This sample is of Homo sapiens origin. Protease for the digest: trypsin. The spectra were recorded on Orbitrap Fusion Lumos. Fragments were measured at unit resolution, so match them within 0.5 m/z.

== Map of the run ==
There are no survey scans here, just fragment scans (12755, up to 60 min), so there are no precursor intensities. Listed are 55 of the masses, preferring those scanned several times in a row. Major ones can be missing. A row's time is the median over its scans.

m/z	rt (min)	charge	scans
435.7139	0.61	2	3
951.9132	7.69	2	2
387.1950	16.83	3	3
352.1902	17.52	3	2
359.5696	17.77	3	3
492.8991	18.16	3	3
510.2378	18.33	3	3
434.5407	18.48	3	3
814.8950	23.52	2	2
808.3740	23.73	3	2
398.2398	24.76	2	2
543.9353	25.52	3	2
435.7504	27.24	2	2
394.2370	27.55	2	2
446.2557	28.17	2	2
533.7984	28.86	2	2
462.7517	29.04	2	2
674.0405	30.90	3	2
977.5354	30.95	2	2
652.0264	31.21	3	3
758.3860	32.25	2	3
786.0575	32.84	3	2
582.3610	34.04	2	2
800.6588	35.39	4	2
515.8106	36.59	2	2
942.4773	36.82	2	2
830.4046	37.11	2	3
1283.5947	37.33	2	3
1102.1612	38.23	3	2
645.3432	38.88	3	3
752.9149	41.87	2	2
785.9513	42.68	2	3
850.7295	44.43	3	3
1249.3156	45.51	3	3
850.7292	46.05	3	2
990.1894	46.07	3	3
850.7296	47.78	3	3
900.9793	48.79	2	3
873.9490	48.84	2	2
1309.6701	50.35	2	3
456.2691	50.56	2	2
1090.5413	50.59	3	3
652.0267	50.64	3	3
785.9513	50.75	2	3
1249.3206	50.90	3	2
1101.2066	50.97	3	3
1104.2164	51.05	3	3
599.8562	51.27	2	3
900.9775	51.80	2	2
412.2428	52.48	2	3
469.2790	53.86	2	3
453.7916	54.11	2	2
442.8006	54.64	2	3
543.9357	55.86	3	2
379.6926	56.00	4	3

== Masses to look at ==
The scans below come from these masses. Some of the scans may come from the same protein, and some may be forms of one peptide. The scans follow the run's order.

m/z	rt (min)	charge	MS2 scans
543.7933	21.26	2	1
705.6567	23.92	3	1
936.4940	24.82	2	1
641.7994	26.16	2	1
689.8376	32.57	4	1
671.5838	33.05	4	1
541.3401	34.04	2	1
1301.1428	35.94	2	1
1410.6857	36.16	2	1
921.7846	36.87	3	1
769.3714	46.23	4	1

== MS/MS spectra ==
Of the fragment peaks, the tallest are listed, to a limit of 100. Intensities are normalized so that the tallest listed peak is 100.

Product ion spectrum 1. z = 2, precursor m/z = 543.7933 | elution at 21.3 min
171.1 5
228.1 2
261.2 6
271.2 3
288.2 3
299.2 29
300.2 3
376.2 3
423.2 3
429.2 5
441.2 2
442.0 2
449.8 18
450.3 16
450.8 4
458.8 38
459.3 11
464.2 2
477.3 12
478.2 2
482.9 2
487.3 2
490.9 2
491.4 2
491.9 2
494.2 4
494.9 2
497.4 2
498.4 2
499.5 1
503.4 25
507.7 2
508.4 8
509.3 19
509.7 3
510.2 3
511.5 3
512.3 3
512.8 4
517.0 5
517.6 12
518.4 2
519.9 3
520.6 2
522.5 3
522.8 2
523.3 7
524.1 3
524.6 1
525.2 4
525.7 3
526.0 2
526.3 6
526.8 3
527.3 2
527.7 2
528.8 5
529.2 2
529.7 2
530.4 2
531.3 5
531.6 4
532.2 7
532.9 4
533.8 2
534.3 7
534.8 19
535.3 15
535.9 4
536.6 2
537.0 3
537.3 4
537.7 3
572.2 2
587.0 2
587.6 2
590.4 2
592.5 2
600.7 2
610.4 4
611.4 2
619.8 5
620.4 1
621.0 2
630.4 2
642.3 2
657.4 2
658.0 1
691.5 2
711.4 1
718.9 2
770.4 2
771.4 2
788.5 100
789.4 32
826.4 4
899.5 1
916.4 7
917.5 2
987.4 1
Hits:
1. VAQPTITDNK 99%
Peak identities: 171.1 is b_2+, 261.2 is y_2+, 271.2 is a_3+, 299.2 is b_3+, 376.2 is y_3+, 449.8 is y_8-H2O++, 458.8 is y_8++, 477.3 is y_4+, 478.2 is y_4+ isotope, 497.4 is b_5+, 534.8 is precursor-H2O++, 590.4 is y_5+, 610.4 is b_6+, 770.4 is y_7-H2O+, 788.5 is y_7+, 789.4 is y_7+ isotope, 826.4 is b_8+, 916.4 is y_8+, 917.5 is y_8+ isotope

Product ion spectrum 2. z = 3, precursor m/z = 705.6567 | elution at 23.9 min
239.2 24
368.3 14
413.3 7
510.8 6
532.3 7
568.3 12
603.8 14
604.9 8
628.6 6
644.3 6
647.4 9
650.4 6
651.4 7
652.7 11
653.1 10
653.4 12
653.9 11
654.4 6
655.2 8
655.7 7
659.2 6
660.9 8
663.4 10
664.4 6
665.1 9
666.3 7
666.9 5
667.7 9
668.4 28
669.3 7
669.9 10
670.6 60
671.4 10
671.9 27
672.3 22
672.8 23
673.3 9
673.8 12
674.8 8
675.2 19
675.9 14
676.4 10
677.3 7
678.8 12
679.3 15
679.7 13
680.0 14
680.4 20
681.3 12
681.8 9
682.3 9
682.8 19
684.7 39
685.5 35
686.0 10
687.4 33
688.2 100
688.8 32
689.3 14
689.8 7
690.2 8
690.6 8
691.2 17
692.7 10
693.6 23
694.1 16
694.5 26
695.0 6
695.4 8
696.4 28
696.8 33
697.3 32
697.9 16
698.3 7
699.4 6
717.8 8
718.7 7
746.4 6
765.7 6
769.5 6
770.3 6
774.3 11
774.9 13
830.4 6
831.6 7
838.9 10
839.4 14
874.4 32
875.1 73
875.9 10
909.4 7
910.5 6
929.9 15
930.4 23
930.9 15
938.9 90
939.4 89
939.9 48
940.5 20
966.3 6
Hits: unknown

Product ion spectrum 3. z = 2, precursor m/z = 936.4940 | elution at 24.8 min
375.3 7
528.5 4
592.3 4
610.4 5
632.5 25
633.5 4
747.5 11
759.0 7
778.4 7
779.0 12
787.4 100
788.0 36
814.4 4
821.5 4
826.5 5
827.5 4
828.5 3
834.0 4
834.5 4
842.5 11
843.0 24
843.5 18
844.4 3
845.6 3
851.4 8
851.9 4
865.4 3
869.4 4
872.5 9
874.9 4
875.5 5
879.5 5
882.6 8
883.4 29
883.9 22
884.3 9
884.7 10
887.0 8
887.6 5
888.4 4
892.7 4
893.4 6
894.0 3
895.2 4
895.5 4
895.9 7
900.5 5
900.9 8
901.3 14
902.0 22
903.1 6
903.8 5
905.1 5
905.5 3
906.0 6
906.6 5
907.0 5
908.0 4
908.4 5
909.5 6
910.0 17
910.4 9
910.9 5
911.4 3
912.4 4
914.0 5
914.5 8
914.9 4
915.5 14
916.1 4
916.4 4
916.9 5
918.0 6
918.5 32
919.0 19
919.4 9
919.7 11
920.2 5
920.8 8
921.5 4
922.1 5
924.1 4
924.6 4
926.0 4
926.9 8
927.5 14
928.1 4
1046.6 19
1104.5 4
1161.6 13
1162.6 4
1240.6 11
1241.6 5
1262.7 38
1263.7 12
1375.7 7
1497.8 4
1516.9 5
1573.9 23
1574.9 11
Hits:
1. VAQPTITDNK[+57.0215]DGTVTVR 40%
2. VAQPTITD[+57.0215]NKDGTVTVR 20%
3. VAQPTITDNKD[+57.0215]GTVTVR 10%
Peak identities for the first candidate: 375.3 is y_3+, 592.3 is b_6-H2O+, 610.4 is b_6+, 632.5 is y_6+, 633.5 is y_6+ isotope, 747.5 is y_7+, 787.4 is y_14++, 826.5 is b_8+, 842.5 is y_15-H2O++, 851.4 is y_15++, 887.0 is y_16++, 914.5 is y_8-H2O+, 915.5 is y_8-NH3+, 927.5 is precursor-H2O++, 1046.6 is y_9+, 1161.6 is y_10+, 1162.6 is y_10+ isotope, 1240.6 is b_11+, 1241.6 is b_11+ isotope, 1262.7 is y_11+, 1263.7 is y_11+ isotope, 1375.7 is y_12+, 1497.8 is b_14+, 1573.9 is y_14+, 1574.9 is y_14+ isotope

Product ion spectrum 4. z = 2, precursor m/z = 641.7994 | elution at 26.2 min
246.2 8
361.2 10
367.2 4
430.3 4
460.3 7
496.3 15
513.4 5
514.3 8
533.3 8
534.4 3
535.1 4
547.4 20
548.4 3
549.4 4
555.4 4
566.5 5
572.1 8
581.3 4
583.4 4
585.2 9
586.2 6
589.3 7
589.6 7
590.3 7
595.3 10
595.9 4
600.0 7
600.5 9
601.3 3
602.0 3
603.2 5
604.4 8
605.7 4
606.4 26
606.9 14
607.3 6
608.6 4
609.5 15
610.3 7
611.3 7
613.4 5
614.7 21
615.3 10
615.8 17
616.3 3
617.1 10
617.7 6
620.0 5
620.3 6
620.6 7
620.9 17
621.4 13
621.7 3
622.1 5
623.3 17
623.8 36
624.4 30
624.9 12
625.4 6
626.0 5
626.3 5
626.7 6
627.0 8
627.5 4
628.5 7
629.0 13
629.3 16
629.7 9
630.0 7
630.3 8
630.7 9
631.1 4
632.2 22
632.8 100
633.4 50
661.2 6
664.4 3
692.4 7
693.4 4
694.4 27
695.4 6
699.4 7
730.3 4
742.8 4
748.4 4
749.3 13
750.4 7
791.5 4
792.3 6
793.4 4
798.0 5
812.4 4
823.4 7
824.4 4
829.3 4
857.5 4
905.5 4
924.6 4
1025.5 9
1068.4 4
Hits:
1. E[+57.0215]ATTEFSVDAR 45%
2. [+57.0215]-EATTEFSVDAR 25%
Peak identities for the first candidate: 246.2 is y_2+, 361.2 is y_3+, 547.4 is y_5+, 548.4 is y_5+ isotope, 589.3 is b_5+, 632.8 is precursor-H2O++, 694.4 is y_6+, 695.4 is y_6+ isotope, 924.6 is y_8+, 1025.5 is y_9+

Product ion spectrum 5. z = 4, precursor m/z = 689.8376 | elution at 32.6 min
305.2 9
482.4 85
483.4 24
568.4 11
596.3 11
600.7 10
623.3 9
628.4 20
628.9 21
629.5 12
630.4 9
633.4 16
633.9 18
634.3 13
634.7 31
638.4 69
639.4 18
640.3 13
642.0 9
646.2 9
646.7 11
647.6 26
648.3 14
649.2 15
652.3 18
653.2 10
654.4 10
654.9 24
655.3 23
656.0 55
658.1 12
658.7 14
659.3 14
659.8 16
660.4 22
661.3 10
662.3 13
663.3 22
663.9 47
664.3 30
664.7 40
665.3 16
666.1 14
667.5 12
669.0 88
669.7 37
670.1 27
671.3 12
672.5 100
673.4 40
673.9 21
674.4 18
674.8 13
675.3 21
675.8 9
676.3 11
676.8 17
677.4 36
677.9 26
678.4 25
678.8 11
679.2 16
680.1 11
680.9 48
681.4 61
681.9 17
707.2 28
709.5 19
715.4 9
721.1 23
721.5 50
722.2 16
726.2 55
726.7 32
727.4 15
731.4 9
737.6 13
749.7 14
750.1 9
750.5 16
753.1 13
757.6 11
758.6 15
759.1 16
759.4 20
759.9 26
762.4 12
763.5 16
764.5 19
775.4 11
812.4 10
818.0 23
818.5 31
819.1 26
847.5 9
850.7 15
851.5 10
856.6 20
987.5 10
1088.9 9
Hits:
1. [+57.0215]-C[+57.0215]SYQPTM[+15.9949]EGVHTVHVTFAGVPIPR 65%
2. C[+57.0215]SYQPTM[+15.9949]EGVHTVH[+57.0215]VTFAGVPIPR 5%
Peak identities for the first candidate: 305.2 is b_2+, 482.4 is y_4+, 483.4 is y_4+ isotope, 596.3 is b_4+, 638.4 is y_6+, 639.4 is y_6+ isotope, 709.5 is y_7+, 726.2 is b_19+++, 818.5 is y_22+++, 856.6 is y_8+

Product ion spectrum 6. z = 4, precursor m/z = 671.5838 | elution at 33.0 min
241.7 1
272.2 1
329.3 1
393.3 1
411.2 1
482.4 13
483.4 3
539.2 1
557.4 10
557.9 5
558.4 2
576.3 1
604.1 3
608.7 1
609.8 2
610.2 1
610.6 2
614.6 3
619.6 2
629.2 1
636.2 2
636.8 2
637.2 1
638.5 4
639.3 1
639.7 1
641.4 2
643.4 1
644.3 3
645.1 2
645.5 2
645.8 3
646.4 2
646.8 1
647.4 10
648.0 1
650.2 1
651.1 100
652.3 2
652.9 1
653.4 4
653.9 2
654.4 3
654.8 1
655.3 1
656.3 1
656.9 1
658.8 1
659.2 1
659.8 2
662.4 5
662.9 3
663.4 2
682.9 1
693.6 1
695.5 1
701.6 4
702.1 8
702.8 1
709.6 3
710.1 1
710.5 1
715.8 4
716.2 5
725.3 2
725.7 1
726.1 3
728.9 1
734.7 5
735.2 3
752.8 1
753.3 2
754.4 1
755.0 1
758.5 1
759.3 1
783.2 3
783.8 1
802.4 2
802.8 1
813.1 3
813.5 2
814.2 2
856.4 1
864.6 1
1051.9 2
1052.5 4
Hits:
1. C[+57.0215]SYQPTMEGVHTVHVTFAGVPIPR 99%
Peak identities: 482.4 is y_4+, 483.4 is y_4+ isotope, 557.4 is y_16-H2O+++, 636.2 is b_5+, 638.5 is y_6+, 639.3 is y_6+ isotope, 645.8 is b_11++, 702.1 is b_19+++, 709.6 is y_7+

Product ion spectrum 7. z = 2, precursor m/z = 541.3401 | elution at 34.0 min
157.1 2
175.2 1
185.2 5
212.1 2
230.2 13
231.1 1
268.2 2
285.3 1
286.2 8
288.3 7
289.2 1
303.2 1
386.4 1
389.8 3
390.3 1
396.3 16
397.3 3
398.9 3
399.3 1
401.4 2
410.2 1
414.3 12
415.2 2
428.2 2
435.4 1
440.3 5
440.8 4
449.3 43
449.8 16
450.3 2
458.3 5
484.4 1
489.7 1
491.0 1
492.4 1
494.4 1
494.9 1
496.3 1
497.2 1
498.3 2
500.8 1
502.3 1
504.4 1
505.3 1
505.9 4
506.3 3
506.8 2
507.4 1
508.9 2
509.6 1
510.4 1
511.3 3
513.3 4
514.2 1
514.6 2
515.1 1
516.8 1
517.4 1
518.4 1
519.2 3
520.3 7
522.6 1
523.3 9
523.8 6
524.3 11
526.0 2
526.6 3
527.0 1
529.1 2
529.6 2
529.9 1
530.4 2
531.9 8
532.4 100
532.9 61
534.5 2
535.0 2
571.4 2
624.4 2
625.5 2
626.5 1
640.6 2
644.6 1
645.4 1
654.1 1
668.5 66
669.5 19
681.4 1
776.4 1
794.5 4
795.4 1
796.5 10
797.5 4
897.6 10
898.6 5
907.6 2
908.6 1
Hits:
1. ALTQPLGLLR 99%
Peak identities: 185.2 is b_2+, 286.2 is b_3+, 288.3 is y_2+, 396.3 is b_4-H2O+, 398.9 is y_7++, 414.3 is b_4+, 415.2 is b_4+ isotope, 449.3 is y_8++, 458.3 is y_4+, 505.9 is y_9++, 511.3 is b_5+, 532.4 is precursor-H2O++, 624.4 is b_6+, 668.5 is y_6+, 669.5 is y_6+ isotope, 794.5 is b_8+, 795.4 is b_8+ isotope, 796.5 is y_7+, 797.5 is y_7+ isotope, 897.6 is y_8+, 898.6 is y_8+ isotope, 907.6 is b_9+, 908.6 is b_9+ isotope

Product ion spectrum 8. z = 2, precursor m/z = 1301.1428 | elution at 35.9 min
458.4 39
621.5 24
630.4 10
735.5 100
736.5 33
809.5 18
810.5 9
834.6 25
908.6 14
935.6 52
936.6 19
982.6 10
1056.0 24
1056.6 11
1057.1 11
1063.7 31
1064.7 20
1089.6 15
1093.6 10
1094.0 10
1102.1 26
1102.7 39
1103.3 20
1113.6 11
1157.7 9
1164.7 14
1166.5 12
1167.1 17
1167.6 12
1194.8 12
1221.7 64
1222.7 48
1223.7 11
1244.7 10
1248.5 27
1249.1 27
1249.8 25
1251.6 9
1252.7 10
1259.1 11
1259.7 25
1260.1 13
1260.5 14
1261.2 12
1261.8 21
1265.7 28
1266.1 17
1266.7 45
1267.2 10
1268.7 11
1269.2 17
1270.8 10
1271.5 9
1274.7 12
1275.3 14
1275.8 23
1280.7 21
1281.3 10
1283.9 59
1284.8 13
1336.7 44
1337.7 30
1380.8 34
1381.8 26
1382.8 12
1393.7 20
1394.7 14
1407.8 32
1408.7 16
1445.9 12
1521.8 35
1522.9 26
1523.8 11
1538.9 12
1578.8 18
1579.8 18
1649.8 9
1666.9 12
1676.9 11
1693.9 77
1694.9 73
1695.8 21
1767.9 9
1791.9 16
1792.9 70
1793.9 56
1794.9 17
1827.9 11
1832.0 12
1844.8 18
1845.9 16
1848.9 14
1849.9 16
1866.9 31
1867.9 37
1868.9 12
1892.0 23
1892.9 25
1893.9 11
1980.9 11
Hits:
1. GLVEPVDVVD[+57.0215]NADGTQTVNYVPSR 75%
Peak identities: 458.4 is y_4+, 621.5 is y_5+, 735.5 is y_6+, 736.5 is y_6+ isotope, 809.5 is b_8+, 810.5 is b_8+ isotope, 834.6 is y_7+, 908.6 is b_9+, 935.6 is y_8+, 936.6 is y_8+ isotope, 1063.7 is y_9+, 1064.7 is y_9+ isotope, 1102.1 is y_20++, 1164.7 is y_10+, 1194.8 is b_11+, 1221.7 is y_11+, 1222.7 is y_11+ isotope, 1265.7 is b_12+, 1336.7 is y_12+, 1337.7 is y_12+ isotope, 1380.8 is b_13+, 1381.8 is b_13+ isotope, 1407.8 is y_13+, 1408.7 is y_13+ isotope, 1521.8 is y_14+, 1522.9 is y_14+ isotope, 1538.9 is b_15+, 1649.8 is b_16-NH3+, 1666.9 is b_16+, 1676.9 is y_15-NH3+, 1693.9 is y_15+, 1694.9 is y_15+ isotope, 1767.9 is b_17+, 1792.9 is y_16+, 1793.9 is y_16+ isotope, 1866.9 is b_18+, 1867.9 is b_18+ isotope, 1892.0 is y_17+, 1892.9 is y_17+ isotope, 1980.9 is b_19+

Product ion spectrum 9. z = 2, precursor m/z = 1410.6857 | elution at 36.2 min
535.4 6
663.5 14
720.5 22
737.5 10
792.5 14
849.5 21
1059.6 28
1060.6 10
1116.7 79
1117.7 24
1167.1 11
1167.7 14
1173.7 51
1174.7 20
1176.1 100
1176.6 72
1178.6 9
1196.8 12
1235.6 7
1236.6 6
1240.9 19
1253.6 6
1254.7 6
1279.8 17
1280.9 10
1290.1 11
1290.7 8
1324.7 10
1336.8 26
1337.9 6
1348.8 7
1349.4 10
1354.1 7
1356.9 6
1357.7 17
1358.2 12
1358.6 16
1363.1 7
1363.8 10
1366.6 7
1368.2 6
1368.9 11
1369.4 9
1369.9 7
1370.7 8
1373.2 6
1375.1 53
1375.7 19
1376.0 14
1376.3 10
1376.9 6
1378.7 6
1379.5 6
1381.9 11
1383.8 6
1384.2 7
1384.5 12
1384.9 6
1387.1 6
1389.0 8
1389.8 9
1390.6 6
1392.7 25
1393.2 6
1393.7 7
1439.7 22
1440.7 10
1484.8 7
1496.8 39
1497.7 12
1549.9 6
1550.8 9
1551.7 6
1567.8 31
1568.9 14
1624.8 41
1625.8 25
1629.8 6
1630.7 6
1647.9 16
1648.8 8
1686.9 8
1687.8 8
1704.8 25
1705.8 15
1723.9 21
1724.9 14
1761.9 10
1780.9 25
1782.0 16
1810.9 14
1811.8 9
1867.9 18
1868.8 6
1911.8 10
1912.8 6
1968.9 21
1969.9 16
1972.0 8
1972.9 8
Hits:
1. LQVEPAVDTSGVQC[+57.0215]YGPGIE[+57.0215]GQGVFR 60%
Peak identities: 663.5 is y_6+, 720.5 is b_7-NH3+, 737.5 is b_7+, 849.5 is y_7+, 1116.7 is y_10+, 1117.7 is y_10+ isotope, 1173.7 is y_11+, 1174.7 is y_11+ isotope, 1176.1 is y_22++, 1178.6 is b_12-H2O+, 1196.8 is b_12+, 1240.9 is y_23++, 1290.1 is y_24++, 1324.7 is b_13+, 1336.8 is y_12+, 1337.9 is y_12+ isotope, 1484.8 is b_14+, 1496.8 is y_13+, 1497.7 is y_13+ isotope, 1624.8 is y_14+, 1625.8 is y_14+ isotope, 1629.8 is b_15-H2O+, 1630.7 is b_15-H2O+ isotope, 1647.9 is b_15+, 1648.8 is b_15+ isotope, 1686.9 is b_16-H2O+, 1687.8 is b_16-H2O+ isotope, 1704.8 is b_16+, 1705.8 is b_16+ isotope, 1723.9 is y_15+, 1724.9 is y_15+ isotope, 1780.9 is y_16+, 1782.0 is y_16+ isotope, 1867.9 is y_17+, 1868.8 is y_17+ isotope, 1968.9 is y_18+, 1969.9 is y_18+ isotope, 1972.0 is b_19+, 1972.9 is b_19+ isotope

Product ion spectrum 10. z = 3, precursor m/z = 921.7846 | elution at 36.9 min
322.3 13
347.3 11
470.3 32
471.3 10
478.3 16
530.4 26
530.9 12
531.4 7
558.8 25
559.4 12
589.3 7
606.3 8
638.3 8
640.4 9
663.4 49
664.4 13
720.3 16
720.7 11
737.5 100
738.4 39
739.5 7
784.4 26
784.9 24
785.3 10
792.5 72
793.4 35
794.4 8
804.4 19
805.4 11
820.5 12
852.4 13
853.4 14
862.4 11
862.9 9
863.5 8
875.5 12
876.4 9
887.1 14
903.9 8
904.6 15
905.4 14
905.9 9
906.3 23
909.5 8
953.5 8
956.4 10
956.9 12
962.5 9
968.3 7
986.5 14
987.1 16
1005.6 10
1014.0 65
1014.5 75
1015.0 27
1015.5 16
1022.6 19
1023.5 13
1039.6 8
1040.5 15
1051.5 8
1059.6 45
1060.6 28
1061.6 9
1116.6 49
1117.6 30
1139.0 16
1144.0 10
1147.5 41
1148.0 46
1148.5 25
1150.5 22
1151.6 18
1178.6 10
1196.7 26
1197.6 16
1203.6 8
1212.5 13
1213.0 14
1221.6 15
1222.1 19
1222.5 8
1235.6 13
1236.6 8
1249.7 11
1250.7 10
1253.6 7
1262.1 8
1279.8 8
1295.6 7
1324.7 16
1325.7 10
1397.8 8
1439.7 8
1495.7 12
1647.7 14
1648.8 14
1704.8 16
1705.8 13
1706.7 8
Hits:
1. LQVEPAVDTSGVQC[+57.0215]YGPGIEGQGVFR 99%
Peak identities: 322.3 is y_2+, 470.3 is b_4+, 471.3 is b_4+ isotope, 478.3 is y_4+, 530.4 is y_10++, 558.8 is y_11++, 589.3 is y_5-NH3+, 606.3 is y_5+, 638.3 is b_6+, 640.4 is y_12++, 663.4 is y_6+, 664.4 is y_6+ isotope, 720.7 is y_13++, 737.5 is b_7+, 738.4 is b_7+ isotope, 784.4 is y_14++, 792.5 is y_7+, 793.4 is y_7+ isotope, 852.4 is b_8+, 862.4 is y_16++, 905.9 is y_17++, 953.5 is b_9+, 956.4 is y_18++, 962.5 is y_9+, 986.5 is b_19++, 1014.0 is y_19++, 1022.6 is b_10-H2O+, 1040.5 is b_10+, 1051.5 is b_20++, 1059.6 is y_10+, 1060.6 is y_10+ isotope, 1116.6 is y_11+, 1117.6 is y_11+ isotope, 1148.0 is y_22++, 1196.7 is b_12+, 1197.6 is b_12+ isotope, 1212.5 is y_23++ or b_24-H2O++, 1222.1 is b_24++, 1279.8 is y_12+, 1324.7 is b_13+, 1439.7 is y_13+, 1647.7 is b_15+, 1648.8 is b_15+ isotope, 1704.8 is b_16+, 1705.8 is b_16+ isotope

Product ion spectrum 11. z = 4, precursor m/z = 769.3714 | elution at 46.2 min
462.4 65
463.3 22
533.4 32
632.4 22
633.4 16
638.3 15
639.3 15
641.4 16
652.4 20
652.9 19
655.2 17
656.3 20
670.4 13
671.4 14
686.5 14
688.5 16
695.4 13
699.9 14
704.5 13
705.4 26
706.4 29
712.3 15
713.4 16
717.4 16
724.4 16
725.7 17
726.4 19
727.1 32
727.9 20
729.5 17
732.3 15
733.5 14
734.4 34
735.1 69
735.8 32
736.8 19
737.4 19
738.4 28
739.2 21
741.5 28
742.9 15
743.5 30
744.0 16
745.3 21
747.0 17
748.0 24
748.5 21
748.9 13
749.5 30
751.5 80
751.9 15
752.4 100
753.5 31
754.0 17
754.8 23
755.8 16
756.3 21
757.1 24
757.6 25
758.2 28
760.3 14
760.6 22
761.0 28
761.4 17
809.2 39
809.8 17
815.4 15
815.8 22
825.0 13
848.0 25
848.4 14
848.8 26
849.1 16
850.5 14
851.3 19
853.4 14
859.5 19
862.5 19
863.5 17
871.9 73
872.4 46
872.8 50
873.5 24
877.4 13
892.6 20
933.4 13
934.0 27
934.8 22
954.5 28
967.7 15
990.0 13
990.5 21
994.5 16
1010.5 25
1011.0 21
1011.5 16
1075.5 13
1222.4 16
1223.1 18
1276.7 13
Hits:
1. SRDHAIAATFFSC[+57.0215]IAC[+57.0215]VAYATEVAWTR 99%
Peak identities: 462.4 is y_3+, 463.3 is y_3+ isotope, 533.4 is y_4+, 632.4 is y_5+, 734.4 is b_7-NH3+, 749.5 is y_13++, 751.5 is b_7+, 825.0 is b_15++, 862.5 is y_7+, 871.9 is b_24+++, 954.5 is b_17++

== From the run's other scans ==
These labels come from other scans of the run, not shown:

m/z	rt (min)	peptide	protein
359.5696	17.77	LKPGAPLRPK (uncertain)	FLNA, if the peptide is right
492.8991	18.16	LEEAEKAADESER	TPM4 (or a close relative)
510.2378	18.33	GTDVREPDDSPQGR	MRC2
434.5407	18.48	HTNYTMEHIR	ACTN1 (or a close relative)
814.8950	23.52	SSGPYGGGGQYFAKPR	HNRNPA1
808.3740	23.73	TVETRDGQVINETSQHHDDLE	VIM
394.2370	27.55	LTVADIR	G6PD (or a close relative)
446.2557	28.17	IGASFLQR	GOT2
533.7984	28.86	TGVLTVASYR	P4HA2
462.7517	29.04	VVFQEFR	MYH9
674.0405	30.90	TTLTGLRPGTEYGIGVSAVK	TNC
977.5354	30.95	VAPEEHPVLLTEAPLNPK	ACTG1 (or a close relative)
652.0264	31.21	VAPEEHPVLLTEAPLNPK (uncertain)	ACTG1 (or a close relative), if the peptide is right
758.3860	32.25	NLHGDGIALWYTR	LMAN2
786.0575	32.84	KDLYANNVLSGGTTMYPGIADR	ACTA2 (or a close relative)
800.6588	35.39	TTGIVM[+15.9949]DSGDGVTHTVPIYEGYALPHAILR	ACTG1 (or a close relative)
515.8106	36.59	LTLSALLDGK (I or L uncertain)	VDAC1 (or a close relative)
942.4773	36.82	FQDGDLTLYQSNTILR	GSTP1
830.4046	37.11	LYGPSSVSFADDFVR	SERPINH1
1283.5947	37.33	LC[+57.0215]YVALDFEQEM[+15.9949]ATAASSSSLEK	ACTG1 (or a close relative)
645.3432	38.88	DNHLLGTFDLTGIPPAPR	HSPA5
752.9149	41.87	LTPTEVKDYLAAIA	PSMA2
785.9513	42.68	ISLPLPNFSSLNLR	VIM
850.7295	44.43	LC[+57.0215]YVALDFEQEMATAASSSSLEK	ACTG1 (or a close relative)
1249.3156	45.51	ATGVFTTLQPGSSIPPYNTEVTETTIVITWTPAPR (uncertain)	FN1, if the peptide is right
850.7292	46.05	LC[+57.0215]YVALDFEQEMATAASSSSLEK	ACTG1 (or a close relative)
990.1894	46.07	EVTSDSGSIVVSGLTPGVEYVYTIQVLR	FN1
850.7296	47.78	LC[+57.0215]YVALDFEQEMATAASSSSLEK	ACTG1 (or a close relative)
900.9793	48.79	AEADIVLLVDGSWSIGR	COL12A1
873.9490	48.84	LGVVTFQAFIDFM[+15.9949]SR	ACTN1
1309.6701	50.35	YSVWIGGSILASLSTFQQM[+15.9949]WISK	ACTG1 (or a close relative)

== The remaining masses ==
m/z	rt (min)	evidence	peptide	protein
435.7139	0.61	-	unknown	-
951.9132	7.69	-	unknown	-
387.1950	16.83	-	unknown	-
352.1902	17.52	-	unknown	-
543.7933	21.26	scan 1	VAQPTITDNK	FLNA
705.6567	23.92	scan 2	unknown	-
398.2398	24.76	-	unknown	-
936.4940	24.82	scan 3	VAQPTITDNK[+57.0215]DGTVTVR (only a guess)	FLNA, if the peptide is right
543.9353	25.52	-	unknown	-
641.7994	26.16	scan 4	E[+57.0215]ATTEFSVDAR (only a guess)	FLNA, if the peptide is right
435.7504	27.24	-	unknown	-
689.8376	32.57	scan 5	[+57.0215]-C[+57.0215]SYQPTM[+15.9949]EGVHTVHVTFAGVPIPR (uncertain)	FLNA, if the peptide is right
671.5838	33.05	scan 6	C[+57.0215]SYQPTMEGVHTVHVTFAGVPIPR	FLNA
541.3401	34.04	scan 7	ALTQPLGLLR	MYADM
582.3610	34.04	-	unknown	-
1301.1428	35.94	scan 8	GLVEPVDVVD[+57.0215]NADGTQTVNYVPSR (uncertain)	FLNA, if the peptide is right
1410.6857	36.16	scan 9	LQVEPAVDTSGVQC[+57.0215]YGPGIE[+57.0215]GQGVFR (uncertain)	FLNA, if the peptide is right
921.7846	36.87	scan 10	LQVEPAVDTSGVQC[+57.0215]YGPGIEGQGVFR	FLNA
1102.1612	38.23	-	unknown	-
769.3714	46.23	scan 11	SRDHAIAATFFSC[+57.0215]IAC[+57.0215]VAYATEVAWTR	MYADM
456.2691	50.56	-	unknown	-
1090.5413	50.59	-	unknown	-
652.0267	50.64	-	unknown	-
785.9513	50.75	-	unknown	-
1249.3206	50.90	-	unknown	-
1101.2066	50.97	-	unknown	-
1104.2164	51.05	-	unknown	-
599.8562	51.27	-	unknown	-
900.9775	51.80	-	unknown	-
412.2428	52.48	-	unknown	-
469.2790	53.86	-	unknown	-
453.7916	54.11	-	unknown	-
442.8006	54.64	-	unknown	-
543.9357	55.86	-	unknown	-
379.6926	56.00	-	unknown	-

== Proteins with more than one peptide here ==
- Scans 1, 6 and 10: 3 peptides of Filamin-A (FLNA, P21333). These scans cover residues 444-467, 1247-1272 and 1815-1824 of its 2647 residues. Scans 3, 4, 5, 8 and 9 may belong here too.
- Scans 7 and 11: 2 peptides of Myeloid-associated differentiation marker (MYADM, Q96S97). These scans cover residues 31-40 and 133-159 of its 322 residues.